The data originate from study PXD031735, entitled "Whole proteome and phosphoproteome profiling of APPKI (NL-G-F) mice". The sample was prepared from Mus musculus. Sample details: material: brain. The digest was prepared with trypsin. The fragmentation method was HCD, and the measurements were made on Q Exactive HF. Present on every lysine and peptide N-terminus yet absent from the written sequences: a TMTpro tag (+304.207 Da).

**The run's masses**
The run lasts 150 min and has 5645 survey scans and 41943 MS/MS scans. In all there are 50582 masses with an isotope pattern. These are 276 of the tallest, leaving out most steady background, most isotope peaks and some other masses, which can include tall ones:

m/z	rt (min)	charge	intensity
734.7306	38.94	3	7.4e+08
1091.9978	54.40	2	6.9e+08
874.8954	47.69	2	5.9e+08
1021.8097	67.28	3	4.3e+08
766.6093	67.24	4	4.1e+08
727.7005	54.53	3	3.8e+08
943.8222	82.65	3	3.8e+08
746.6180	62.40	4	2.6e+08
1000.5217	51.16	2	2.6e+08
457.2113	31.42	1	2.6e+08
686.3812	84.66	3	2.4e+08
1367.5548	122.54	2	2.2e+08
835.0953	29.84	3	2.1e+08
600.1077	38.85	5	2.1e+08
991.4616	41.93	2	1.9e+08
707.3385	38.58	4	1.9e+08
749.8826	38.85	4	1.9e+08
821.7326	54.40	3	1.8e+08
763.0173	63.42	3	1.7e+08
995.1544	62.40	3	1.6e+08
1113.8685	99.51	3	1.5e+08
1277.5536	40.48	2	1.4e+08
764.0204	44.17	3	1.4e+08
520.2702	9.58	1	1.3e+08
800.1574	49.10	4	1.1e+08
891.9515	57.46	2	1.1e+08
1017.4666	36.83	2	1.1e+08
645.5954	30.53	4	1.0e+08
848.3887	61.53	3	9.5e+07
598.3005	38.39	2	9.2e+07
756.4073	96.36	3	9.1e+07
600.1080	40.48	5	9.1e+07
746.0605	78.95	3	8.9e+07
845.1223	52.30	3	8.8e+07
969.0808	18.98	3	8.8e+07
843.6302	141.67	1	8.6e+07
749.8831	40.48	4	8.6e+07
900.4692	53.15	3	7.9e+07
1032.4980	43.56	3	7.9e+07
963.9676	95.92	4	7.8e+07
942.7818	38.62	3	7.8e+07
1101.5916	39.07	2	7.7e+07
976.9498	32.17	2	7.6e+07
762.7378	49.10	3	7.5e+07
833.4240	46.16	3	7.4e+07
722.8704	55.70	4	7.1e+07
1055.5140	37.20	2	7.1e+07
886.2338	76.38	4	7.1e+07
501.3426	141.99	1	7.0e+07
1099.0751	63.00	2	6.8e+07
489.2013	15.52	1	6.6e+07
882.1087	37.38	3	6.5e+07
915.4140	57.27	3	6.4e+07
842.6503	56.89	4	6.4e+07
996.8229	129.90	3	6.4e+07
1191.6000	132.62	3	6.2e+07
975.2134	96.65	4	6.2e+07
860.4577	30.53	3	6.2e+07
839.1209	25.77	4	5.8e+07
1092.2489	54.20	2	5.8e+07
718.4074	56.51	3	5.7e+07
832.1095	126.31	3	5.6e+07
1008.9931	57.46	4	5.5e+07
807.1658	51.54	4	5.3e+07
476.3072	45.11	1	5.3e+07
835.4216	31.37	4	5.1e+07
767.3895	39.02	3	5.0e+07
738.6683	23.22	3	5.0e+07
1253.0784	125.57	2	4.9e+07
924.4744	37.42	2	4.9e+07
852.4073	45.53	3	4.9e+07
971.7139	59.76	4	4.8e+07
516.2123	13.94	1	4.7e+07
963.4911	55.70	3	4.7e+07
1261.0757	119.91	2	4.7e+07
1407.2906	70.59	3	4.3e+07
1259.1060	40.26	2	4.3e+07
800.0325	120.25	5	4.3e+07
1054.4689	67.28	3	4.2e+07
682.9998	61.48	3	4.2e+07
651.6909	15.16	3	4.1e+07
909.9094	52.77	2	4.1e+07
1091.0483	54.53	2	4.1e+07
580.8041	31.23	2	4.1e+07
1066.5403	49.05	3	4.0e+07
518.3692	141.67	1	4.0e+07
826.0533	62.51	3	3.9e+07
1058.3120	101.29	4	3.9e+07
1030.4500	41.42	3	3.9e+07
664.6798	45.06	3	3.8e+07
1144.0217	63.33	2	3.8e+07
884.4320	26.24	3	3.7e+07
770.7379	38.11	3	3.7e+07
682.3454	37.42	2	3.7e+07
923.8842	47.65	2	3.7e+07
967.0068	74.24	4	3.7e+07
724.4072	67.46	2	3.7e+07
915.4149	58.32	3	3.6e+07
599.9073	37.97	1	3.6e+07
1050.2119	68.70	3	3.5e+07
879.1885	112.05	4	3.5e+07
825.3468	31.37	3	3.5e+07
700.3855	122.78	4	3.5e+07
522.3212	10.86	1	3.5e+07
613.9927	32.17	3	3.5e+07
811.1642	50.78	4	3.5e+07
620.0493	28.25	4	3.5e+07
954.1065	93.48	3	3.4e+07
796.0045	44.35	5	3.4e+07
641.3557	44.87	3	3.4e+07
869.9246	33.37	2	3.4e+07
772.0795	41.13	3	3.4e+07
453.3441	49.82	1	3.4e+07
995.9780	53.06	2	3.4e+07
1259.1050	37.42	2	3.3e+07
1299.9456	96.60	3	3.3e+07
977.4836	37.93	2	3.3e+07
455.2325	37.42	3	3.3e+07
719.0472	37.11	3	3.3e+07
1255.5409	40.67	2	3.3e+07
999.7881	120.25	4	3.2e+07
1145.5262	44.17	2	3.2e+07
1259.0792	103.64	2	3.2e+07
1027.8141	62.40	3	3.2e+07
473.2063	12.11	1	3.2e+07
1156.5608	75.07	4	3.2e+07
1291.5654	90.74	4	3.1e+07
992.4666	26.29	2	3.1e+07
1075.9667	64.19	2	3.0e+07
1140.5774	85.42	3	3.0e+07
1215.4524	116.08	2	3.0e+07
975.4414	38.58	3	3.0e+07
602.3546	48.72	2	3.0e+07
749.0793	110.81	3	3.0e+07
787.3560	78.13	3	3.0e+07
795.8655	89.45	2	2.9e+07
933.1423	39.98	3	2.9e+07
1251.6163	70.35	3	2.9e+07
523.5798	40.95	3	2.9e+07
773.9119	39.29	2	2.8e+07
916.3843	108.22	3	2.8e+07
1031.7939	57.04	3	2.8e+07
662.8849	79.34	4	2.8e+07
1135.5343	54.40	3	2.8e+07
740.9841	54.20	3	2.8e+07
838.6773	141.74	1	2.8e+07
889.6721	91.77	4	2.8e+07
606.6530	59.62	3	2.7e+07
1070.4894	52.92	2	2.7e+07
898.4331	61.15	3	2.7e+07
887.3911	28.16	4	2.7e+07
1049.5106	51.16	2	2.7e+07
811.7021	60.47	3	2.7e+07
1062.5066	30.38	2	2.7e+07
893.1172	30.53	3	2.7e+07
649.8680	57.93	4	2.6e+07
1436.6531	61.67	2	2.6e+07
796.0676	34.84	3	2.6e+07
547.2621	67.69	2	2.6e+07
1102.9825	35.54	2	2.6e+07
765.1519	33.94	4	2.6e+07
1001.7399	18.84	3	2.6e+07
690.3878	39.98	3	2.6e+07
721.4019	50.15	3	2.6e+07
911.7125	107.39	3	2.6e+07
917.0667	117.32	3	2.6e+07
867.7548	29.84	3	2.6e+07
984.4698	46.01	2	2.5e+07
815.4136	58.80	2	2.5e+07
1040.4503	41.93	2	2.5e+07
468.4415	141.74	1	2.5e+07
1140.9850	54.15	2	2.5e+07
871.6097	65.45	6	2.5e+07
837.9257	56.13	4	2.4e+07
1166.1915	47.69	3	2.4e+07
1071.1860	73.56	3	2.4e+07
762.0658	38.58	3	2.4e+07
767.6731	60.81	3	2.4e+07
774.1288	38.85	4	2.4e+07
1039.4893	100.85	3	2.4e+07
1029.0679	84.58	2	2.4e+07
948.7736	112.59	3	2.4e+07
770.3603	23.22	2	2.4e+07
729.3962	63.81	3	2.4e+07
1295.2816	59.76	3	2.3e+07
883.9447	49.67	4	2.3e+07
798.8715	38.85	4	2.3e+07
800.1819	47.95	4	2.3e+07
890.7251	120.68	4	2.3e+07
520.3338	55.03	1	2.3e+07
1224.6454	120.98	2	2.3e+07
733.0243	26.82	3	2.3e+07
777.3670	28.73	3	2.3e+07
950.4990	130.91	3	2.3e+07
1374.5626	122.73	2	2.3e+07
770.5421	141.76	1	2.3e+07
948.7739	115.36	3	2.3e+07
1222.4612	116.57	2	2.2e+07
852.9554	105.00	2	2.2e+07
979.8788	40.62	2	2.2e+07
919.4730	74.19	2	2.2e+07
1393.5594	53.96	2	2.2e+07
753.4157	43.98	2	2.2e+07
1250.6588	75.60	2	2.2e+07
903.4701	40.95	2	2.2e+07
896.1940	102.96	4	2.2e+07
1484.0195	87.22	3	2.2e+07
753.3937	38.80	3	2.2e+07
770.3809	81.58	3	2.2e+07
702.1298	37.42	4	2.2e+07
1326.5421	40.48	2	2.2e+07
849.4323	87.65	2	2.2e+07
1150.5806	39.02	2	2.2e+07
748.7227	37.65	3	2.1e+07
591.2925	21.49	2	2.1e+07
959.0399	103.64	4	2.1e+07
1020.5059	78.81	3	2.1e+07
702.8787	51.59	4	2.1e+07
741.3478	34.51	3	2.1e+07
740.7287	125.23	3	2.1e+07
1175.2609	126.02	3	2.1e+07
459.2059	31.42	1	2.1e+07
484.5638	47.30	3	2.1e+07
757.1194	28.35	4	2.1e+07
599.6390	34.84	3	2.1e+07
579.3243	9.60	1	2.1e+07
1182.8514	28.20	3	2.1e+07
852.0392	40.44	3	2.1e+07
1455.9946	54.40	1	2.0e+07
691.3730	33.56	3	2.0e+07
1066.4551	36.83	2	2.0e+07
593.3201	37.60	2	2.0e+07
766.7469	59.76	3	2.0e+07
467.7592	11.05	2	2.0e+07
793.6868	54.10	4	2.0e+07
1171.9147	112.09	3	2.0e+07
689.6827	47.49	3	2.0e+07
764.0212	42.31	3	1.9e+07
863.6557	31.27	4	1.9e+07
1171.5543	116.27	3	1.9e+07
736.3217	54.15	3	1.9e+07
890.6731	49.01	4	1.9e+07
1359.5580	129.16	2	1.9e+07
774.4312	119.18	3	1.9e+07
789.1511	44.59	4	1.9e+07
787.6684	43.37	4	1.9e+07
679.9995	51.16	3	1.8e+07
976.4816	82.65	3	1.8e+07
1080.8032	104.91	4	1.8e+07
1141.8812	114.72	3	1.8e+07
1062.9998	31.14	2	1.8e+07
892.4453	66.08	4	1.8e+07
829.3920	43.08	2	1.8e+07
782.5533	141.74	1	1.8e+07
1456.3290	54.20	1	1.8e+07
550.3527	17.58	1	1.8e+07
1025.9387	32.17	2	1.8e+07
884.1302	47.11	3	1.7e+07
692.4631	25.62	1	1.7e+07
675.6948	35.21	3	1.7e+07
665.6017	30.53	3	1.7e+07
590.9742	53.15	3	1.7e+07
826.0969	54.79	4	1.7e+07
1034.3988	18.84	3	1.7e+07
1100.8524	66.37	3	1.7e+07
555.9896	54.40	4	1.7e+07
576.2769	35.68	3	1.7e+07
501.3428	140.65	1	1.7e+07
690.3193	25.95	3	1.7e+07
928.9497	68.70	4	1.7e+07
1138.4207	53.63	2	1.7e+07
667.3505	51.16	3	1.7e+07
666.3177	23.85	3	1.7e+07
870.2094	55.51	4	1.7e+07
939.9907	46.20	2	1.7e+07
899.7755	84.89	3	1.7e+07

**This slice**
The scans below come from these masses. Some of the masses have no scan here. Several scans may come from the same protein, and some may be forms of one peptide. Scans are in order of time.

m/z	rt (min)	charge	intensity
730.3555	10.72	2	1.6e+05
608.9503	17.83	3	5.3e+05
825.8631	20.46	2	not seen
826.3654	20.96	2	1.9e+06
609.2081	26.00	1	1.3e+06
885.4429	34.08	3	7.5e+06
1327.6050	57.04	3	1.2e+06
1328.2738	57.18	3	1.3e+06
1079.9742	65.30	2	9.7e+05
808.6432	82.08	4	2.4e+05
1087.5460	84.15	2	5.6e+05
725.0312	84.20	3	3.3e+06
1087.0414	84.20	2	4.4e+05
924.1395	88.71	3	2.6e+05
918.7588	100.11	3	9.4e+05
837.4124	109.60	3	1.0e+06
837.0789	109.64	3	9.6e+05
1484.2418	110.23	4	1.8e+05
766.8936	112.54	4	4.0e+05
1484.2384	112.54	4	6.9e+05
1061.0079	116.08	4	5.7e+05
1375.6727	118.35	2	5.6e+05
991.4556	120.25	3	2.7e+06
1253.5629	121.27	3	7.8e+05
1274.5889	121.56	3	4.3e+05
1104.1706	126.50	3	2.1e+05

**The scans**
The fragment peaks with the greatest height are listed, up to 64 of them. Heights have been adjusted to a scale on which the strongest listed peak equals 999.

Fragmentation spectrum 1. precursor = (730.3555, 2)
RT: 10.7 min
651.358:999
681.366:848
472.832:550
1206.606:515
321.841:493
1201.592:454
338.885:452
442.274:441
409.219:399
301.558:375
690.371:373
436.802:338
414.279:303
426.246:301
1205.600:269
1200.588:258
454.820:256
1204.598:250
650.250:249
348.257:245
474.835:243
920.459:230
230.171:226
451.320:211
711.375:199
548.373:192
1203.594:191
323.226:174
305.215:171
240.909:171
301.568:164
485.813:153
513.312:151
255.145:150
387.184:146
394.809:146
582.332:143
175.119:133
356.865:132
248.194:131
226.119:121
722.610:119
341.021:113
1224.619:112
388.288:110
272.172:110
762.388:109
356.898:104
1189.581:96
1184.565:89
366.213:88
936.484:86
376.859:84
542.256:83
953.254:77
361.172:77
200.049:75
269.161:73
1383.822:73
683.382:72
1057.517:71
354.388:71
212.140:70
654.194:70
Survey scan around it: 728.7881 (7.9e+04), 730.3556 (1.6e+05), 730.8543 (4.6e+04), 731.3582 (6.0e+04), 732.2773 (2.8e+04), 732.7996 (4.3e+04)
Candidate sequences:
- HAS[Phospho]EPQPGPR, confident
From: Disks large-associated protein 3 (Dlgap3, Q6PFD5)
Fragment assignments: 175.119 = y1; 272.172 = y2; 426.246 = y4; 651.358 = y6; 442.274 = b1; 513.312 = b2; 255.145 = y2-NH3; 409.219 = y4-NH3; 762.388 = y7-H2O; 920.459 = y9-H3PO4; 582.332 = b3-H3PO4; 711.375 = b4-H3PO4; 936.484 = b6-H3PO4; 414.279 = a1; 681.366 = precursor-H3PO4²⁺; 305.215 = tag ion

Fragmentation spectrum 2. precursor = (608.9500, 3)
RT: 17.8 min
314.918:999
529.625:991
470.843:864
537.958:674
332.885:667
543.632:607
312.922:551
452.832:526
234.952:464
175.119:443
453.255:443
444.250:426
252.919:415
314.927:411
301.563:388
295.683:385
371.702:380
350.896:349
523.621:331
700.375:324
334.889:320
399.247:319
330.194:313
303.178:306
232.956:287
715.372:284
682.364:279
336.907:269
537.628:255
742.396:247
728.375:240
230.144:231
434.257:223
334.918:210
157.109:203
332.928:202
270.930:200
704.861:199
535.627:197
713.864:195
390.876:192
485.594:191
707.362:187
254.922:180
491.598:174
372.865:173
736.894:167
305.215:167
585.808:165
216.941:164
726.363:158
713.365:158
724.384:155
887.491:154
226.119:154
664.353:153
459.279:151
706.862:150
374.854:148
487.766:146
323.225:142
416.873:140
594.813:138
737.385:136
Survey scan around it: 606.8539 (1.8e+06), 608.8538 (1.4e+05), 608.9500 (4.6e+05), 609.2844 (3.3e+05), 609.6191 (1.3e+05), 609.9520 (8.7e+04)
Candidate sequences:
- ERS[Phospho]LDS[Phospho]VDRQR, confident
From: Disks large-associated protein 3 (Dlgap3, Q6PFD5)
Fragment assignments: 175.119 = y1; 303.178 = y2; 459.279 = y3; 230.144 = y3²⁺; 434.257 = b1; 295.683 = b2²⁺; 157.109 = y1-H2O; 742.396 = y6-H3PO4; 371.702 = y6-H3PO4²⁺; 330.194 = b3-H3PO4²⁺; 887.491 = b5-H3PO4; 444.250 = b5-H3PO4²⁺; 305.215 = tag ion

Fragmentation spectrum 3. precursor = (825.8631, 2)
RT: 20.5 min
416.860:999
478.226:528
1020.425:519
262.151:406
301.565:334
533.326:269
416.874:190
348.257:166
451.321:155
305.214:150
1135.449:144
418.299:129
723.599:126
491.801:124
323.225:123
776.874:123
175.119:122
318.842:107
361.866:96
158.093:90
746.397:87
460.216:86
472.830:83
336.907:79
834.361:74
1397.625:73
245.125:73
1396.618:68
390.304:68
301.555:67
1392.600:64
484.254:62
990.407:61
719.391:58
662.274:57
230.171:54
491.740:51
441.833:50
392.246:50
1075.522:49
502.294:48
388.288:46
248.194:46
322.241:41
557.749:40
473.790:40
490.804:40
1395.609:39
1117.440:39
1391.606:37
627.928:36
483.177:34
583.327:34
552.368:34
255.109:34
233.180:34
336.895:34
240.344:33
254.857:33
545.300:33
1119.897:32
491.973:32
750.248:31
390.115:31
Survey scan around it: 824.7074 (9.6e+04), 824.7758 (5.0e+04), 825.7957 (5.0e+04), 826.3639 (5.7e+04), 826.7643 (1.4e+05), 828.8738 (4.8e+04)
Candidate sequences:
- LDGETAS[Phospho]DSESR, leaning
- LDGET[Phospho]ASDSESR, doubtful
The doubt is over which residue is modified.
From: Phosphatidate cytidylyltransferase 2 (Cds2, Q99L43)
Fragment assignments, taking the likeliest candidate: 175.119 = y1; 262.151 = y2; 478.226 = y4; 418.299 = b1; 533.326 = b2; 719.391 = b4; 158.093 = y1-NH3; 245.125 = y2-NH3; 460.216 = y4-H2O; 662.274 = y6-H3PO4; 834.361 = y8-H3PO4; 1020.425 = y10-H3PO4; 1135.449 = y11-H3PO4; 1075.522 = b8-H3PO4; 390.304 = a1; 776.874 = precursor-H3PO4²⁺; 305.214 = tag ion

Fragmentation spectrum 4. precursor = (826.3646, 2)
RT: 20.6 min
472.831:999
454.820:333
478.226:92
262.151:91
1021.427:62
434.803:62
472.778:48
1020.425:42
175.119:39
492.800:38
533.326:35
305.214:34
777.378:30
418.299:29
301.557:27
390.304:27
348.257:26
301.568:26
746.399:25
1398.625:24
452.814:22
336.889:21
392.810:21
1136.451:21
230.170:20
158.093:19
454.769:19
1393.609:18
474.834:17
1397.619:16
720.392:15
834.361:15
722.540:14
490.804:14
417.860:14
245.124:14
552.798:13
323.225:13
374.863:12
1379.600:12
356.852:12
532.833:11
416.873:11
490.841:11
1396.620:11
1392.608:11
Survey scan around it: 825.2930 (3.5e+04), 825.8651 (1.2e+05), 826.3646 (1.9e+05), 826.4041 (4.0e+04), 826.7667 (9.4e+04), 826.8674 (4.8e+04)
Candidate sequences:
- LDGET[Phospho]ASDSESR as its M+1 isotope, tentative
- LDGETAS[Phospho]DSESR as its M+1 isotope, tentative
The doubt is over which residue is modified.
From: Phosphatidate cytidylyltransferase 2 (Cds2, Q99L43)
Fragment assignments, taking the likeliest candidate: 175.119 = y1; 262.151 = y2; 478.226 = y4; 418.299 = b1; 533.326 = b2; 158.093 = y1-NH3; 245.124 = y2-NH3; 834.361 = y8-H3PO4; 1020.425 = y10-H3PO4; 390.304 = a1; 305.214 = tag ion; 1021.427 = y10-H3PO4 M+1

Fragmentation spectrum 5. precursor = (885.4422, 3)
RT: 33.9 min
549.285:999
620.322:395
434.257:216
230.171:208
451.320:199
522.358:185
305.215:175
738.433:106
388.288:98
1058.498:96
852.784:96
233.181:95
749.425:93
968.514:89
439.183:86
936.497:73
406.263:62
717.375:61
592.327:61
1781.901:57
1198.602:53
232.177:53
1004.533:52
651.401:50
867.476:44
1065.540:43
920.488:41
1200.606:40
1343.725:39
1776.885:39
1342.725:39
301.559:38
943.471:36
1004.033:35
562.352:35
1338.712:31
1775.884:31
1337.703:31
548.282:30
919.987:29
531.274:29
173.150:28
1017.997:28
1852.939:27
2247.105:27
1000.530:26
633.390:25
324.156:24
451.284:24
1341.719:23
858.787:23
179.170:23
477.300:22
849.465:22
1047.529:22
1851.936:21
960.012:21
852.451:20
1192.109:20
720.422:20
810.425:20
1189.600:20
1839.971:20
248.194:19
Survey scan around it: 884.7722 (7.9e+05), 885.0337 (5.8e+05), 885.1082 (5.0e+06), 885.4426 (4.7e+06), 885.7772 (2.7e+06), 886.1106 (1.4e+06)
Candidate sequences:
- EDAPPEDKES[Phospho]ESEAK as its M+1 isotope, confident
From: Phosphatidate cytidylyltransferase 2 (Cds2, Q99L43)
Fragment assignments: 451.320 = y1; 522.358 = y2; 651.401 = y3; 738.433 = y4; 867.476 = y5; 434.257 = b1; 549.285 = b2; 620.322 = b3; 717.375 = b4; 943.471 = b6; 1058.498 = b7; 810.425 = b9²⁺; 633.390 = y3-H2O; 720.422 = y4-H2O; 849.465 = y5-H2O; 936.497 = y6-H3PO4; 1065.540 = y7-H3PO4; 749.425 = y8-H3PO4²⁺; 919.987 = y11-H3PO4²⁺; 968.514 = y12-H3PO4²⁺; 1004.033 = y13-H3PO4²⁺; 531.274 = b2-H2O; 406.263 = a1; 592.327 = a3; 852.451 = precursor-H3PO4³⁺; 324.156 = int PPE; 439.183 = int PPED; 562.352 = int KE; 1000.530 = int PPEDKE; 305.215 = tag ion; 852.784 = precursor-H3PO4³⁺ M+1; 920.488 = y11-H3PO4²⁺ M+1; 1004.533 = y13-H3PO4²⁺ M+1

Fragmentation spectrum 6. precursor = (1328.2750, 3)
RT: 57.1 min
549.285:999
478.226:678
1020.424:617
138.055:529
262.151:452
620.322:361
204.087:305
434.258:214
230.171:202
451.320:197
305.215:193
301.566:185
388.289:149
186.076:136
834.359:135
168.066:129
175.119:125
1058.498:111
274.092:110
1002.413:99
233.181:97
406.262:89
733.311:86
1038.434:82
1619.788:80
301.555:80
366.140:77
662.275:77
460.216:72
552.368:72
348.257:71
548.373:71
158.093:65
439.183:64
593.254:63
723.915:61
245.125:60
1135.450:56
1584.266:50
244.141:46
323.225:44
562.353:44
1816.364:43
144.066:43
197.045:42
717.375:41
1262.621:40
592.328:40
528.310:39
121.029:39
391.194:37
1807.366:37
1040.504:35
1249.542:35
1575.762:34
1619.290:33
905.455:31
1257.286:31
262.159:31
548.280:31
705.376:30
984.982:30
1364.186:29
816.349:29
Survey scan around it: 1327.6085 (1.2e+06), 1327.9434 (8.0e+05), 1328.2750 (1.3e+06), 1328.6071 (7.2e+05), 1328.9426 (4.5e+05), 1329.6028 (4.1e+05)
Candidate sequences:
- EDAPPEDKES[Phospho]ESEAKLDGETAS[Phospho]DSESR as its M+2 isotope, tentative
- EDAPPEDKESES[Phospho]EAKLDGETAS[Phospho]DSESR as its M+2 isotope, tentative
The doubt is over which residue is modified.
From: Phosphatidate cytidylyltransferase 2 (Cds2, Q99L43)
Fragment assignments, taking the likeliest candidate: 175.119 = y1; 262.151 = y2; 391.194 = y3; 478.226 = y4; 593.254 = y5; 434.258 = b1; 549.285 = b2; 620.322 = b3; 717.375 = b4; 1058.498 = b7; 1575.762 = b20²⁺; 158.093 = y1-NH3; 244.141 = y2-H2O; 245.125 = y2-NH3; 460.216 = y4-H2O; 662.275 = y6-H3PO4; 733.311 = y7-H3PO4; 834.359 = y8-H3PO4; 1020.424 = y10-H3PO4; 1135.450 = y11-H3PO4; 406.262 = a1; 592.328 = a3; 439.183 = int PPED; 562.353 = int KE; 305.215 = tag ion

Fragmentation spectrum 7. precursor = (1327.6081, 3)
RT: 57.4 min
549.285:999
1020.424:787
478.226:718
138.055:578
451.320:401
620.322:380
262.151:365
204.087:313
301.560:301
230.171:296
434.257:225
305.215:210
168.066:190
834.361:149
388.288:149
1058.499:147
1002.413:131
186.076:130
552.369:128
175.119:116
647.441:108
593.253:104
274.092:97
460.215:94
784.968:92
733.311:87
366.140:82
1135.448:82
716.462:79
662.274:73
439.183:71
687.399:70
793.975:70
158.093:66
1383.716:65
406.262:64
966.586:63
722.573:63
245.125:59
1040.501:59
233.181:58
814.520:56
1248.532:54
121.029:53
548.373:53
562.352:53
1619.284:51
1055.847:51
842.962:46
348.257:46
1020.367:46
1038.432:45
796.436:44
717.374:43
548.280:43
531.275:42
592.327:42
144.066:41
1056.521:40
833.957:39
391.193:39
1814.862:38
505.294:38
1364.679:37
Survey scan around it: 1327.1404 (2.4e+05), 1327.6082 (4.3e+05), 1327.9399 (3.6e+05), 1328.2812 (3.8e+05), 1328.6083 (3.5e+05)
Candidate sequences:
- EDAPPEDKES[Phospho]ESEAKLDGETAS[Phospho]DSESR, tentative
- EDAPPEDKESES[Phospho]EAKLDGETAS[Phospho]DSESR, tentative
The doubt is over which residue is modified.
From: Phosphatidate cytidylyltransferase 2 (Cds2, Q99L43)
Fragment assignments, taking the likeliest candidate: 175.119 = y1; 262.151 = y2; 391.193 = y3; 478.226 = y4; 593.253 = y5; 434.257 = b1; 549.285 = b2; 620.322 = b3; 717.374 = b4; 1058.499 = b7; 158.093 = y1-NH3; 245.125 = y2-NH3; 460.215 = y4-H2O; 662.274 = y6-H3PO4; 733.311 = y7-H3PO4; 834.361 = y8-H3PO4; 1020.424 = y10-H3PO4; 1135.448 = y11-H3PO4; 1248.532 = y12-H3PO4; 531.275 = b2-H2O; 406.262 = a1; 592.327 = a3; 439.183 = int PPED; 562.352 = int KE; 305.215 = tag ion

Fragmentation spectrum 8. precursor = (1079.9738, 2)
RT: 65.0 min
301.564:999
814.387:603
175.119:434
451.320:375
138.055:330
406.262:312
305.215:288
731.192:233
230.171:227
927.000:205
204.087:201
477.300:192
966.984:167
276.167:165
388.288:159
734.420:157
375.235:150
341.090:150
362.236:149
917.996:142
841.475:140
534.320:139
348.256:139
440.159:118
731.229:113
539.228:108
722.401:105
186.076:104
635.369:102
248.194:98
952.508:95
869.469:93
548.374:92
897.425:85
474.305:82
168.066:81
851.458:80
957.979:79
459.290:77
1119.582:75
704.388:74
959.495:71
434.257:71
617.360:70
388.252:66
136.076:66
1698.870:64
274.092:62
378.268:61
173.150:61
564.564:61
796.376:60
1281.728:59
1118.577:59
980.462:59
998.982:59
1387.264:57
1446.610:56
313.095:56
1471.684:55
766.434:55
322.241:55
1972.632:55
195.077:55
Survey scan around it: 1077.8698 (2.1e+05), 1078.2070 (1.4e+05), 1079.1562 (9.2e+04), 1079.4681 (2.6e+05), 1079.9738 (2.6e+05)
Candidate sequences: no reliable match

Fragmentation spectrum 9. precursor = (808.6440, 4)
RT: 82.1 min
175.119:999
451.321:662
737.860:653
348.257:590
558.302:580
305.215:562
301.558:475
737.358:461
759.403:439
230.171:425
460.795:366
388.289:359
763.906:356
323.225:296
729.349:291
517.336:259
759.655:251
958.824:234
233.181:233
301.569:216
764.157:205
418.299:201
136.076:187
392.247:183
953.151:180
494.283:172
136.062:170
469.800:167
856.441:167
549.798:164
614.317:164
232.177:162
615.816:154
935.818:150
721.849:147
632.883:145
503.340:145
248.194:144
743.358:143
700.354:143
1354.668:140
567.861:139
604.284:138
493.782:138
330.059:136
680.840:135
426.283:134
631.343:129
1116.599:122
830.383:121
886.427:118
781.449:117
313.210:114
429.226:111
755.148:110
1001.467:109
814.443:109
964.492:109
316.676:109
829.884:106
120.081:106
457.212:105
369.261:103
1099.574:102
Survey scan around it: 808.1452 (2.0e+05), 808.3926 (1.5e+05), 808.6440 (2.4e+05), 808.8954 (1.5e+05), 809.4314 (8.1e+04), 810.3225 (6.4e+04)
Candidate sequences:
- KNS[Phospho]ITEIS[Phospho]DNEDELLEYHRR as its M+2 isotope, tentative
- KNSIT[Phospho]EIS[Phospho]DNEDELLEYHRR as its M+2 isotope, doubtful
- KNS[Phospho]IT[Phospho]EISDNEDELLEYHRR as its M+2 isotope, doubtful
The doubt is over which residue is modified.
From: Pleckstrin homology-like domain family B member 1 (Phldb1, Q6PDH0)
Fragment assignments, taking the likeliest candidate: 175.119 = y1; 631.343 = y4; 493.782 = y7²⁺; 558.302 = y8²⁺; 615.816 = y9²⁺; 737.358 = y11²⁺; 369.261 = b1²⁺; 426.283 = b2²⁺; 313.210 = y2-H2O; 614.317 = y4-NH3; 743.358 = y5-NH3; 856.441 = y6-NH3; 460.795 = b3-H3PO4²⁺; 517.336 = b4-H3PO4²⁺; 567.861 = b5-H3PO4²⁺; 136.076 = immonium Y; 305.215 = tag ion; 494.283 = y7²⁺ M+1; 737.860 = y11²⁺ M+1

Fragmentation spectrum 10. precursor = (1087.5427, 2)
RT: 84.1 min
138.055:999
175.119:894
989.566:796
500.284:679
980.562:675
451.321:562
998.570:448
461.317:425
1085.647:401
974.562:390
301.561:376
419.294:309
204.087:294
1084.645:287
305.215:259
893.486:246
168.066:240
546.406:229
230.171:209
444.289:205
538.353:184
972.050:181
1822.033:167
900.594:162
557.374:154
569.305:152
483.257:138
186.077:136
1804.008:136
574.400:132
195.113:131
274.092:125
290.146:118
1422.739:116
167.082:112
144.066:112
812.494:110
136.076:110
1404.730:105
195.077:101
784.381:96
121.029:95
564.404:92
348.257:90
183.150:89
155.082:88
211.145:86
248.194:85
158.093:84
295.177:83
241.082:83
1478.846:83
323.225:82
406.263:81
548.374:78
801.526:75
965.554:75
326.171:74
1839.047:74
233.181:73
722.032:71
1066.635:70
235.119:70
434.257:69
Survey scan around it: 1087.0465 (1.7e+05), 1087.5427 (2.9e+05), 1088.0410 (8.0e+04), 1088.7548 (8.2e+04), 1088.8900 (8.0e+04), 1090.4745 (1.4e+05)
Candidate sequences:
- RIPSAVSS[Phospho]PLNS[Phospho]PLDR as its M+1 isotope, leaning
- RIPSAVS[Phospho]SPLNS[Phospho]PLDR as its M+1 isotope, doubtful
- RIPS[Phospho]AVSSPLNS[Phospho]PLDR as its M+1 isotope, doubtful
The doubt is over which residue is modified.
From: Nuclear pore complex protein Nup153 (Nup153, E9Q3G8), if the peptide is right
Fragment assignments, taking the likeliest candidate: 175.119 = y1; 290.146 = y2; 500.284 = y4; 461.317 = b1; 574.400 = b2; 158.093 = y1-NH3; 483.257 = y4-NH3; 569.305 = y5-H3PO4; 893.486 = y8-H3PO4; 557.374 = b2-NH3; 812.494 = b5-NH3; 1084.645 = b8-H3PO4; 546.406 = a2; 326.171 = int PLD; 305.215 = tag ion; 1085.647 = b8-H3PO4 M+1

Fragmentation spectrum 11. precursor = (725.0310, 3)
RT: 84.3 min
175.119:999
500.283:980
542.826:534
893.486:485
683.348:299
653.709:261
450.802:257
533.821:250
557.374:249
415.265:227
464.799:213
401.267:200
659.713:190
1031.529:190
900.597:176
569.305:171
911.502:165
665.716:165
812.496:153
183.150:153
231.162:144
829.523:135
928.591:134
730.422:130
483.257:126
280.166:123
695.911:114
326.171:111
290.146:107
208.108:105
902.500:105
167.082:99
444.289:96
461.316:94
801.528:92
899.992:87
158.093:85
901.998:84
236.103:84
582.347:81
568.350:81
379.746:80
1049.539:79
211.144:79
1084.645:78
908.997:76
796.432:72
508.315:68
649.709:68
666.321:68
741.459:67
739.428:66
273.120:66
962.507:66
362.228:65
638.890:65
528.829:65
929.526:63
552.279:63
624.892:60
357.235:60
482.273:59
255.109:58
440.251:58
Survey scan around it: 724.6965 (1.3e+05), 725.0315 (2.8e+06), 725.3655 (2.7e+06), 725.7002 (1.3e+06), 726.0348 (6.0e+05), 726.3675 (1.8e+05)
Candidate sequences:
- RIPSAVSS[Phospho]PLNS[Phospho]PLDR, confident
From: Nuclear pore complex protein Nup153 (Nup153, E9Q3G8)
Fragment assignments: 175.119 = y1; 290.146 = y2; 500.283 = y4; 461.316 = b1; 231.162 = b1²⁺; 379.746 = b4²⁺; 829.523 = b5; 415.265 = b5²⁺; 928.591 = b6; 464.799 = b6²⁺; 508.315 = b7²⁺; 158.093 = y1-NH3; 273.120 = y2-NH3; 482.273 = y4-H2O; 483.257 = y4-NH3; 569.305 = y5-H3PO4; 683.348 = y6-H3PO4; 796.432 = y7-H3PO4; 893.486 = y8-H3PO4; 557.374 = b2-NH3; 741.459 = b4-NH3; 812.496 = b5-NH3; 1084.645 = b8-H3PO4; 542.826 = b8-H3PO4²⁺; 801.528 = a5; 900.597 = a6; 183.150 = int IP-CO; 211.144 = int IP; 326.171 = int PLD

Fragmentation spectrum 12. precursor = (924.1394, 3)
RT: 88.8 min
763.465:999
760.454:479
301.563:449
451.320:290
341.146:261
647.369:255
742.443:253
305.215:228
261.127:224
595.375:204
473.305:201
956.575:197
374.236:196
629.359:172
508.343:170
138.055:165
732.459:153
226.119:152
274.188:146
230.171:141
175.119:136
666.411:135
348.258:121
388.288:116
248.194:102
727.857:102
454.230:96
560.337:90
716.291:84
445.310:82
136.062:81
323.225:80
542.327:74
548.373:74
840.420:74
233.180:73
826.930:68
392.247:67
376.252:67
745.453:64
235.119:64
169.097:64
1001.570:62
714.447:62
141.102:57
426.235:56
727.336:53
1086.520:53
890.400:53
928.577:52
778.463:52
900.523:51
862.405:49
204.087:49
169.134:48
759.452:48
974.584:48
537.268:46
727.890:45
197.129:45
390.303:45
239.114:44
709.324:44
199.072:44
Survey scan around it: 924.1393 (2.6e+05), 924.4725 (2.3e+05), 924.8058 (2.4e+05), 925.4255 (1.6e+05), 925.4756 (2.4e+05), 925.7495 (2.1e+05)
Candidate sequences:
- S[Phospho]VSSIPVPQDIM[Oxidation]DTHPASGK, tentative
- SVS[Phospho]SIPVPQDIM[Oxidation]DTHPASGK, tentative
- SVSS[Phospho]IPVPQDIM[Oxidation]DTHPASGK, doubtful
The doubt is over which residue is modified.
From: Autophagy-related protein 16-1 (Atg16l1, Q8C0J2)
Fragment assignments, taking the likeliest candidate: 451.320 = y1; 508.343 = y2; 595.375 = y3; 666.411 = y4; 763.465 = y5; 900.523 = y6; 1001.570 = y7; 745.453 = y5-H2O; 473.305 = b2-H3PO4; 560.337 = b3-H3PO4; 647.369 = b4-H3PO4; 727.336 = b4-H2O; 760.454 = b5-H3PO4; 840.420 = b5-H2O; 956.575 = b7-H3PO4; 341.146 = int PQD; 454.230 = int PQDI; 537.268 = int PVPQD; 716.291 = int PQDIM[Oxidation]D; 305.215 = tag ion

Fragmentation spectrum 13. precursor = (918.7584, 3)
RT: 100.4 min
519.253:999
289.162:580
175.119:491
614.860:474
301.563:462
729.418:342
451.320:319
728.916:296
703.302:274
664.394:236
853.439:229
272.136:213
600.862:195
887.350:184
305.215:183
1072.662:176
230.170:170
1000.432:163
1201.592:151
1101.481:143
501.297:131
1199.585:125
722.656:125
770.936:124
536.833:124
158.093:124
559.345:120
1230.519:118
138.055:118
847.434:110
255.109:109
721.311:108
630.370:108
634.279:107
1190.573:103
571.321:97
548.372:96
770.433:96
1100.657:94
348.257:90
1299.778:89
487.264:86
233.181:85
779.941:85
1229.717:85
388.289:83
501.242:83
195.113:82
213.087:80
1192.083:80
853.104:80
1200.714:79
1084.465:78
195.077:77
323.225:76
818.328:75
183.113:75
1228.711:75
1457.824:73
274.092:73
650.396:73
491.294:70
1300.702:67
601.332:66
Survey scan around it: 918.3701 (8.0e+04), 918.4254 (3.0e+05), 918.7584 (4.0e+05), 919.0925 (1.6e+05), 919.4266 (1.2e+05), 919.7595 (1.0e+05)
Candidate sequences:
- WRPSIGVQVET[Phospho]ISDS[Phospho]DTENR as its M+1 isotope, tentative
- WRPSIGVQVET[Phospho]IS[Phospho]DSDTENR as its M+1 isotope, doubtful
- WRPSIGVQVETIS[Phospho]DS[Phospho]DTENR as its M+1 isotope, doubtful
The doubt is over which residue is modified.
From: Disks large-associated protein 3 (Dlgap3, Q6PFD5)
Fragment assignments, taking the likeliest candidate: 175.119 = y1; 289.162 = y2; 519.253 = y4; 634.279 = y5; 491.294 = b1; 501.297 = b6²⁺; 1100.657 = b7; 1228.711 = b8; 614.860 = b8²⁺; 664.394 = b9²⁺; 728.916 = b10²⁺; 158.093 = y1-NH3; 272.136 = y2-NH3; 501.242 = y4-H2O; 703.302 = y6-H3PO4; 818.328 = y7-H3PO4; 630.370 = b2-NH3; 770.433 = b11-H3PO4²⁺; 1072.662 = a7; 1200.714 = a8; 305.215 = tag ion; 729.418 = b10²⁺ M+1; 770.936 = b11-H3PO4²⁺ M+1; 1229.717 = b8 M+1

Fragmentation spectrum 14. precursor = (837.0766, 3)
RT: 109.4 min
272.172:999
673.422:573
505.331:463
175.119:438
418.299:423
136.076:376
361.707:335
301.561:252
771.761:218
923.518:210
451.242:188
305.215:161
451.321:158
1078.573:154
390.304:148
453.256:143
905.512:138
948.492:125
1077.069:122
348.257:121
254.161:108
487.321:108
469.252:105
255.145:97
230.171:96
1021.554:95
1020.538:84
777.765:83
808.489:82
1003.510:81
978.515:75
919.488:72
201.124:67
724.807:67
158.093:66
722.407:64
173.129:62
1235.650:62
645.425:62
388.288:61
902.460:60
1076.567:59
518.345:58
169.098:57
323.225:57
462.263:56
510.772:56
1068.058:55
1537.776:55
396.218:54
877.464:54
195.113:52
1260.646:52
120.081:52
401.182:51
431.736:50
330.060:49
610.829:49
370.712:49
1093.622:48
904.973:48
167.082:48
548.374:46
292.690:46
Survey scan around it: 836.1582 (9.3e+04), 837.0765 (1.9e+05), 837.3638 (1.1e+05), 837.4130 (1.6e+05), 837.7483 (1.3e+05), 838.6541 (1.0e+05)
Candidate sequences:
- LSPAYSLGSLTGAS[Phospho]PRQS[Phospho]PR, leaning
- LSPAYSLGS[Phospho]LTGASPRQS[Phospho]PR, doubtful
The doubt is over which residue is modified.
From: Pleckstrin homology-like domain family B member 1 (Phldb1, Q6PDH0)
Fragment assignments, taking the likeliest candidate: 175.119 = y1; 272.172 = y2; 418.299 = b1; 505.331 = b2; 673.422 = b4; 923.518 = b6; 1093.622 = b8; 158.093 = y1-NH3; 254.161 = y2-H2O; 255.145 = y2-NH3; 469.252 = y4-H3PO4; 722.407 = y6-H3PO4; 361.707 = y6-H3PO4²⁺; 487.321 = b2-H2O; 905.512 = b6-H2O; 390.304 = a1; 645.425 = a4; 169.098 = int PA; 173.129 = int SL-CO; 201.124 = int SL; 136.076 = immonium Y; 305.215 = tag ion

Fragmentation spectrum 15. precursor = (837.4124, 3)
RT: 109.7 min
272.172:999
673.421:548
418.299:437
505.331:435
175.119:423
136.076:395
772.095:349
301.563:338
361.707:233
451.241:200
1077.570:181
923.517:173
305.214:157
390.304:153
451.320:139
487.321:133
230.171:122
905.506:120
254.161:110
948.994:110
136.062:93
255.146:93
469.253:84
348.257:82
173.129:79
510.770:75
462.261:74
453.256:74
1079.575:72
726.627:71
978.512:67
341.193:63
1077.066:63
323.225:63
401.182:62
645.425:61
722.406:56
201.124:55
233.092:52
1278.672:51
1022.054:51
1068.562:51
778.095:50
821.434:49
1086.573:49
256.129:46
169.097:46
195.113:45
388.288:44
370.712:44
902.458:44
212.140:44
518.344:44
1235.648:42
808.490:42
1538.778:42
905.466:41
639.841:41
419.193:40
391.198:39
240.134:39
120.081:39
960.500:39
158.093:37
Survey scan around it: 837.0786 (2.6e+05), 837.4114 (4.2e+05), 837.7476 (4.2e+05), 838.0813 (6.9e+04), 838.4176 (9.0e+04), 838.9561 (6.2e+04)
Candidate sequences:
- LSPAYSLGSLTGAS[Phospho]PRQS[Phospho]PR as its M+1 isotope, leaning
- LSPAYSLGS[Phospho]LTGASPRQS[Phospho]PR as its M+1 isotope, doubtful
The doubt is over which residue is modified.
From: Pleckstrin homology-like domain family B member 1 (Phldb1, Q6PDH0)
Fragment assignments, taking the likeliest candidate: 175.119 = y1; 272.172 = y2; 418.299 = b1; 505.331 = b2; 673.421 = b4; 923.517 = b6; 158.093 = y1-NH3; 254.161 = y2-H2O; 255.146 = y2-NH3; 341.193 = y3-H3PO4; 469.253 = y4-H3PO4; 722.406 = y6-H3PO4; 361.707 = y6-H3PO4²⁺; 487.321 = b2-H2O; 905.506 = b6-H2O; 390.304 = a1; 645.425 = a4; 169.097 = int PA; 173.129 = int SL-CO; 201.124 = int SL; 256.129 = int SPA; 419.193 = int SPAY; 136.076 = immonium Y; 305.214 = tag ion

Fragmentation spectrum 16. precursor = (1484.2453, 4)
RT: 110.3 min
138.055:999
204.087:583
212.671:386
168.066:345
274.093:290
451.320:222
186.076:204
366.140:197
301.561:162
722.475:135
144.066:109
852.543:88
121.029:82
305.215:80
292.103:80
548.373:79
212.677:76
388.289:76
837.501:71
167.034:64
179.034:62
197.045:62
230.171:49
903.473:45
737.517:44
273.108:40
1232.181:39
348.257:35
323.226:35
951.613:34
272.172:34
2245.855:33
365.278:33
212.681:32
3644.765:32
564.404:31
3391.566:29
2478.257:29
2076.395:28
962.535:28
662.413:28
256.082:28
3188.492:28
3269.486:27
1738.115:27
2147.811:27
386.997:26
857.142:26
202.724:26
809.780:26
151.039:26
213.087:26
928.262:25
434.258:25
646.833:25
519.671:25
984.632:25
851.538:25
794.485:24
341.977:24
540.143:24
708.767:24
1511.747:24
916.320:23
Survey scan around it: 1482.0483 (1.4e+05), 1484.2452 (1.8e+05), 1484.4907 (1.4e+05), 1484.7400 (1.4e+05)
Candidate sequences: no confident match

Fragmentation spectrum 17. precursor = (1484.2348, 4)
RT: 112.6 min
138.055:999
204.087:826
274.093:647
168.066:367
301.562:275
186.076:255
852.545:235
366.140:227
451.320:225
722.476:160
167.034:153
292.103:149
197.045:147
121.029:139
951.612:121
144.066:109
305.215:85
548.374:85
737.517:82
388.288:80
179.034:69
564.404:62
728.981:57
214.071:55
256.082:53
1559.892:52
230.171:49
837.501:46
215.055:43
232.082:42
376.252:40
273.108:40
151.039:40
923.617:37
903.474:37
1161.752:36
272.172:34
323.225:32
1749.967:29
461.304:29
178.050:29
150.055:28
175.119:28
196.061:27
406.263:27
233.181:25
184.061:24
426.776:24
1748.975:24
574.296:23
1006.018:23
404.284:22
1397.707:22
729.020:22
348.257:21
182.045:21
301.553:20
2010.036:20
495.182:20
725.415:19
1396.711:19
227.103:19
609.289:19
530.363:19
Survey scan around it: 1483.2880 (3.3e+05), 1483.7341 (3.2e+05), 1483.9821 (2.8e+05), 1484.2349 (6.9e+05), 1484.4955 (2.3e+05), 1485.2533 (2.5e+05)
Candidate sequences:
- KDVPLGPEDPKEEDGS[Phospho]FDY[Phospho]SDEDN[Deamidated]KPLQGSQTSLDGTIK as its M+1 isotope, doubtful
- KDVPLGPEDPKEEDGS[Phospho]FDYS[Phospho]DEDNKPLQGSQTSLDGTIK as its M+2 isotope, doubtful
- KDVPLGPEDPKEEDGSFDY[Phospho]S[Phospho]DEDNKPLQGSQTSLDGTIK as its M+2 isotope, doubtful
- KDVPLGPEDPKEEDGS[Phospho]FDY[Phospho]SDEDNKPLQGSQTSLDGTIK as its M+2 isotope, doubtful
From: Neurofascin (Nfasc, Q810U3), if the peptide is right
Fragment assignments, taking the likeliest candidate: 451.320 = y1; 564.404 = y2; 722.476 = y4; 837.501 = y5; 1748.975 = y14; 737.517 = b1; 852.545 = b2; 426.776 = b2²⁺; 951.612 = b3; 1161.752 = b5; 1559.892 = b9; 923.617 = a3; 305.215 = tag ion; 1749.967 = y14 M+1

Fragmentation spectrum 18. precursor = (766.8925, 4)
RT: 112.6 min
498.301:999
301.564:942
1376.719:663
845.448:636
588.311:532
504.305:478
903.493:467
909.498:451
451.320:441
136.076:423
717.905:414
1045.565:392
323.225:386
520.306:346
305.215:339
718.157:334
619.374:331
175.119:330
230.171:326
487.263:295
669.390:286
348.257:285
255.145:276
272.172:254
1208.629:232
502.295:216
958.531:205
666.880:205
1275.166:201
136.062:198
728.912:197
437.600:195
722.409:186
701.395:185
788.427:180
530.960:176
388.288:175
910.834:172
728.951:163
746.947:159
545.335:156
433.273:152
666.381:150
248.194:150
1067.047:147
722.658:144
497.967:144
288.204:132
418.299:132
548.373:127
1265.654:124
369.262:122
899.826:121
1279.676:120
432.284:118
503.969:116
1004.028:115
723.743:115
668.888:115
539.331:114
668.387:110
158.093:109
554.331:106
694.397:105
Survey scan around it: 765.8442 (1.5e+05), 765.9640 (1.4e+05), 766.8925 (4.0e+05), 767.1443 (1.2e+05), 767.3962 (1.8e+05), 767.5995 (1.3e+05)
Candidate sequences:
- KGS[Phospho]FSGRLS[Phospho]PAYSLGSLTGASPR, fairly confident
- KGS[Phospho]FS[Phospho]GRLSPAYSLGSLTGASPR, doubtful
- KGSFS[Phospho]GRLS[Phospho]PAYSLGSLTGASPR, doubtful
The doubt is over which residue is modified.
From: Pleckstrin homology-like domain family B member 1 (Phldb1, Q6PDH0)
Fragment assignments, taking the likeliest candidate: 175.119 = y1; 272.172 = y2; 487.263 = y5; 588.311 = y6; 701.395 = y7; 788.427 = y8; 845.448 = y9; 958.531 = y10; 1045.565 = y11; 1208.629 = y12; 1279.676 = y13; 1376.719 = y14; 369.262 = b1²⁺; 158.093 = y1-NH3; 255.145 = y2-NH3; 432.284 = b3-H3PO4²⁺; 136.076 = immonium Y; 305.215 = tag ion

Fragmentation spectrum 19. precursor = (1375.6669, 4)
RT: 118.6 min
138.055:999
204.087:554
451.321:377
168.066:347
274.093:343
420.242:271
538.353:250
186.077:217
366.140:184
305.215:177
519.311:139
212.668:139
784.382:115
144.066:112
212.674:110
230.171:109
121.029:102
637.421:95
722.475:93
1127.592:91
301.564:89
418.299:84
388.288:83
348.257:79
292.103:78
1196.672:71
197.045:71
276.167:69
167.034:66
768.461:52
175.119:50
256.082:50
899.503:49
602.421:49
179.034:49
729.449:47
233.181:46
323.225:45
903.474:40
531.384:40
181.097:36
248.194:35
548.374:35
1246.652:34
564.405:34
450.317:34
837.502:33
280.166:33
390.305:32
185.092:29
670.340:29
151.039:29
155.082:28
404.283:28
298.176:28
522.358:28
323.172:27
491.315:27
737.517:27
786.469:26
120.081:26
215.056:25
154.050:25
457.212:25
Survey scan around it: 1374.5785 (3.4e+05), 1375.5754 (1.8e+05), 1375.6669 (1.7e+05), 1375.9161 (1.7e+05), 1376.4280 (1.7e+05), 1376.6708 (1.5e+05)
Candidate sequences:
- DVPLGPEDPKEEDGS[Phospho]FDYSDEDNKPLQGSQTS[Phospho]LDGTIK, doubtful
- DVPLGPEDPKEEDGSFDYS[Phospho]DEDNKPLQGSQTS[Phospho]LDGTIK, doubtful
- DVPLGPEDPKEEDGS[Phospho]FDYSDEDNKPLQGS[Phospho]QTSLDGTIK, doubtful
- DVPLGPEDPKEEDGSFDYS[Phospho]DEDNKPLQGS[Phospho]QTSLDGTIK, doubtful
The doubt is over which residue is modified.
From: Neurofascin (Nfasc, Q810U3), if the peptide is right
Fragment assignments, taking the likeliest candidate: 451.321 = y1; 564.405 = y2; 722.475 = y4; 837.502 = y5; 420.242 = b1; 519.311 = b2; 729.449 = b4; 786.469 = b5; 1127.592 = b8; 1196.672 = y17-H3PO4²⁺; 768.461 = b5-H2O; 491.315 = a2; 120.081 = immonium F; 305.215 = tag ion

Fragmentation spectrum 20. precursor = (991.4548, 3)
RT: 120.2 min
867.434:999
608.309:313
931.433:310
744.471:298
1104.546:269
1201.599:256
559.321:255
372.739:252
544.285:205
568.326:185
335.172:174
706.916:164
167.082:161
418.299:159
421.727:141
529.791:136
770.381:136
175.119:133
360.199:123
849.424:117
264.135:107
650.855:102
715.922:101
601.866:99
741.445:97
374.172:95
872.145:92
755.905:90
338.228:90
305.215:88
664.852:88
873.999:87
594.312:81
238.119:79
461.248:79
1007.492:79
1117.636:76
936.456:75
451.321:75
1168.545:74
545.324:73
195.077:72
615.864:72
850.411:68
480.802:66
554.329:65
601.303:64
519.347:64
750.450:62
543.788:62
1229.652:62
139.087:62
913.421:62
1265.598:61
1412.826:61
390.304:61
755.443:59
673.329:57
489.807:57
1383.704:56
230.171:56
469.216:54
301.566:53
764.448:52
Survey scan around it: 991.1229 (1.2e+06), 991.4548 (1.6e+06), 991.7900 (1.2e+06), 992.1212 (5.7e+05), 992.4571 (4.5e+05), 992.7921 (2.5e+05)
Candidate sequences: none found

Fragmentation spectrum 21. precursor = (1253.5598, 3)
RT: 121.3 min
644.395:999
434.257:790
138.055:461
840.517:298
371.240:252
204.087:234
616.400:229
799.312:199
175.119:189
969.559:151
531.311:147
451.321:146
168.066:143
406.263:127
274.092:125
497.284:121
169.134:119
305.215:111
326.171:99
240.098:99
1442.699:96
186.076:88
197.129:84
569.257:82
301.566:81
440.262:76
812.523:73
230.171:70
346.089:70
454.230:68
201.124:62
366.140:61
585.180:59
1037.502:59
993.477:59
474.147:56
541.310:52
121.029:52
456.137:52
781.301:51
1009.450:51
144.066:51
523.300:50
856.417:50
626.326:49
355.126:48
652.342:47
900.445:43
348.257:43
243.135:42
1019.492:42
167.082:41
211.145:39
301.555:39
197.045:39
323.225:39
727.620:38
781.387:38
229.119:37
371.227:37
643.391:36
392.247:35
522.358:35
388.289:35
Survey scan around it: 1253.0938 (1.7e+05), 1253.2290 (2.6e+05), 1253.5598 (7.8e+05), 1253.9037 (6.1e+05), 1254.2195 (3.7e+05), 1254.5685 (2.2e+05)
Candidate sequences:
- EPLPVEQDDDIEVIVDETS[Phospho]DHTEETS[Phospho]PVR as its M+1 isotope, tentative
- EPLPVEQDDDIEVIVDET[Phospho]SDHTEETS[Phospho]PVR as its M+1 isotope, doubtful
The doubt is over which residue is modified.
From: Autophagy-related protein 16-1 (Atg16l1, Q8C0J2)
Fragment assignments, taking the likeliest candidate: 175.119 = y1; 371.240 = y3; 434.257 = b1; 531.311 = b2; 644.395 = b3; 840.517 = b5; 969.559 = b6; 1442.699 = b10; 440.262 = y4-H3PO4; 541.310 = y5-H3PO4; 900.445 = y8-H3PO4; 1037.502 = y9-H3PO4; 406.263 = a1; 616.400 = a3; 812.523 = a5; 169.134 = int PV-CO; 197.129 = int PV; 201.124 = int VE-CO; 211.145 = int PL; 229.119 = int VE; 243.135 = int IE; 326.171 = int PVE; 346.089 = int DDD; 454.230 = int PVEQ; 474.147 = int QDDD; 569.257 = int PVEQD; 305.215 = tag ion

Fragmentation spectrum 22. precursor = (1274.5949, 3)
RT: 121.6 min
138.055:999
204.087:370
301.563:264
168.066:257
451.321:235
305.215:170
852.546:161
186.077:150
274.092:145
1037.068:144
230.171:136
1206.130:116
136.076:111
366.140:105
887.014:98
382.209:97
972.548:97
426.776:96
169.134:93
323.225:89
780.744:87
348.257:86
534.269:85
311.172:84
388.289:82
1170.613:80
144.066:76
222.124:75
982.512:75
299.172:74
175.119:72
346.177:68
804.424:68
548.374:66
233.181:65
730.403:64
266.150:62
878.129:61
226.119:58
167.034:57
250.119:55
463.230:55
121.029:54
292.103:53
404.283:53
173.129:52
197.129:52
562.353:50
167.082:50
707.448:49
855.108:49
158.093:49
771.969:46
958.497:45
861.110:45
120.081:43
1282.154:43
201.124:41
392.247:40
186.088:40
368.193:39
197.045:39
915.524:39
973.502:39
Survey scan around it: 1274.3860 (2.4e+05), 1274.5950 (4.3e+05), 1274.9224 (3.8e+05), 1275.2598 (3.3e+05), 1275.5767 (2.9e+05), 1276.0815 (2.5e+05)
Candidate sequences:
- KDKEETEGNESS[Phospho]EATS[Phospho]PVNAIYS[Phospho]LA, doubtful
- KDKEETEGNESSEAT[Phospho]S[Phospho]PVNAIYS[Phospho]LA, doubtful
- KDKEETEGNESSEATS[Phospho]PVNAIY[Phospho]S[Phospho]LA, doubtful
- KDKEETEGNES[Phospho]SEATS[Phospho]PVNAIYS[Phospho]LA, doubtful
The doubt is over which residue is modified.
From: Neurofascin (Nfasc, Q810U3), if the peptide is right
Fragment assignments, taking the likeliest candidate: 852.546 = b2; 426.776 = b2²⁺; 707.448 = b4²⁺; 771.969 = b5²⁺; 887.014 = b7²⁺; 915.524 = b8²⁺; 972.548 = b9²⁺; 1037.068 = b10²⁺; 136.076 = immonium Y; 305.215 = tag ion

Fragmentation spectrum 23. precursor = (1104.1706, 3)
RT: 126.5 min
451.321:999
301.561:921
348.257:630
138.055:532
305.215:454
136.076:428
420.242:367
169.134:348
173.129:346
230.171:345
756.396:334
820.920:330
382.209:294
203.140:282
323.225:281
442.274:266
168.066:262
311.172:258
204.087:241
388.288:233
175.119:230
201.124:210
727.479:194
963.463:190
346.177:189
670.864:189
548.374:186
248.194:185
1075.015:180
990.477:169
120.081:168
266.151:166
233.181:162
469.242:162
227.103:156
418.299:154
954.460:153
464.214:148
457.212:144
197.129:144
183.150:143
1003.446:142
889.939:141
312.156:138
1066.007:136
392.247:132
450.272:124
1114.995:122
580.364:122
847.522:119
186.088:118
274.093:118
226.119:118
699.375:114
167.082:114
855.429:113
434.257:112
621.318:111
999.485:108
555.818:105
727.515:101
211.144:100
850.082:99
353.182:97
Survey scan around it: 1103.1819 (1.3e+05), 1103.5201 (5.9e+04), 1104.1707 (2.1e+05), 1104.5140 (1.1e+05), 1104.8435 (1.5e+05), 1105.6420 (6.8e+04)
Candidate sequences:
- DKEETEGNES[Phospho]SEATS[Phospho]PVNAIYSLA as its M+1 isotope, tentative
- DKEETEGNES[Phospho]SEATSPVNAIYS[Phospho]LA as its M+1 isotope, doubtful
- DKEETEGNES[Phospho]SEAT[Phospho]SPVNAIYSLA as its M+1 isotope, doubtful
- DKEETEGNES[Phospho]S[Phospho]EATSPVNAIYSLA as its M+1 isotope, doubtful
The doubt is over which residue is modified.
From: Neurofascin (Nfasc, Q810U3), if the peptide is right
Fragment assignments, taking the likeliest candidate: 203.140 = y2; 420.242 = b1; 555.818 = b4²⁺; 670.864 = b6²⁺; 699.375 = b7²⁺; 756.396 = b8²⁺; 820.920 = b9²⁺; 855.429 = b10-H3PO4²⁺; 963.463 = b12-H3PO4²⁺; 1003.446 = b12-H2O²⁺; 392.247 = a1; 136.076 = immonium Y; 305.215 = tag ion

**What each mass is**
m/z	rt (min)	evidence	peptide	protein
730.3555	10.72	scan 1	HAS[Phospho]EPQPGPR	Dlgap3
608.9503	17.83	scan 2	ERS[Phospho]LDS[Phospho]VDRQR	Dlgap3
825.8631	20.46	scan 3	LDGETAS[Phospho]DSESR (site uncertain)	Cds2
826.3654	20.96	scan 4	LDGET[Phospho]ASDSESR as its M+1 isotope (site uncertain)	Cds2
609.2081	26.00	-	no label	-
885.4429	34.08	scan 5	EDAPPEDKES[Phospho]ESEAK as its M+1 isotope	Cds2
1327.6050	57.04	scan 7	EDAPPEDKES[Phospho]ESEAKLDGETAS[Phospho]DSESR (site uncertain)	Cds2
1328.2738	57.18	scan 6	EDAPPEDKES[Phospho]ESEAKLDGETAS[Phospho]DSESR as its M+2 isotope (site uncertain)	Cds2
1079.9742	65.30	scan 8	no label	-
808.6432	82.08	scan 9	KNS[Phospho]ITEIS[Phospho]DNEDELLEYHRR as its M+2 isotope (site uncertain)	Phldb1
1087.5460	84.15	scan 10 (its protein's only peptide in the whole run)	RIPSAVSS[Phospho]PLNS[Phospho]PLDR as its M+1 isotope (uncertain)	Nup153, if the peptide is right (rests on one peptide)
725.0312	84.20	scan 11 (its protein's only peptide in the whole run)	RIPSAVSS[Phospho]PLNS[Phospho]PLDR	Nup153 (rests on one peptide)
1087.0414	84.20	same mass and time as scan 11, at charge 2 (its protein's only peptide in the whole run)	RIPSAVSS[Phospho]PLNS[Phospho]PLDR	Nup153 (rests on one peptide)
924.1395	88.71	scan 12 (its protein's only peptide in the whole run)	S[Phospho]VSSIPVPQDIM[Oxidation]DTHPASGK (site uncertain)	Atg16l1 (rests on one peptide)
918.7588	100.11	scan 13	WRPSIGVQVET[Phospho]ISDS[Phospho]DTENR as its M+1 isotope (site uncertain)	Dlgap3
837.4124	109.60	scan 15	LSPAYSLGSLTGAS[Phospho]PRQS[Phospho]PR as its M+1 isotope (site uncertain)	Phldb1
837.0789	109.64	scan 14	LSPAYSLGSLTGAS[Phospho]PRQS[Phospho]PR (site uncertain)	Phldb1
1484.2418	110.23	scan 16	no label	-
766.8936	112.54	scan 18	KGS[Phospho]FSGRLS[Phospho]PAYSLGSLTGASPR (site uncertain)	Phldb1
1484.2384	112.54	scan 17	KDVPLGPEDPKEEDGS[Phospho]FDY[Phospho]SDEDN[Deamidated]KPLQGSQTSLDGTIK as its M+1 isotope (only a guess)	Nfasc, if the peptide is right
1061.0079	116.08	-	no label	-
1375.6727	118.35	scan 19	DVPLGPEDPKEEDGS[Phospho]FDYSDEDNKPLQGSQTS[Phospho]LDGTIK (only a guess)	Nfasc, if the peptide is right
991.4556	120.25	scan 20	no label	-
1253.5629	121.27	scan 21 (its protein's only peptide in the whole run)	EPLPVEQDDDIEVIVDETS[Phospho]DHTEETS[Phospho]PVR as its M+1 isotope (site uncertain)	Atg16l1 (rests on one peptide)
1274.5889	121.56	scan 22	KDKEETEGNESS[Phospho]EATS[Phospho]PVNAIYS[Phospho]LA (only a guess)	Nfasc, if the peptide is right
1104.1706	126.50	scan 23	DKEETEGNES[Phospho]SEATS[Phospho]PVNAIYSLA as its M+1 isotope (only a guess)	Nfasc, if the peptide is right

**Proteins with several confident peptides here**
- Scans 1, 2 and 13: 3 peptides of Disks large-associated protein 3 (Dlgap3, Q6PFD5). These scans cover residues 629-648, 710-719 and 928-938 of its 977 residues.
- Scans 3, 4, 5, 6 and 7: 3 peptides of Phosphatidate cytidylyltransferase 2 (Cds2, Q99L43). These scans cover residues 11-37 of its 444 residues.
- Scans 9, 14, 15 and 18: 3 peptides of Pleckstrin homology-like domain family B member 1 (Phldb1, Q6PDH0). These scans cover residues 533-559 and 578-597 of its 1371 residues.
- Scans 12 and 21: 2 peptides of Autophagy-related protein 16-1 (Atg16l1, Q8C0J2). These scans cover residues 230-258 and 287-306 of its 607 residues.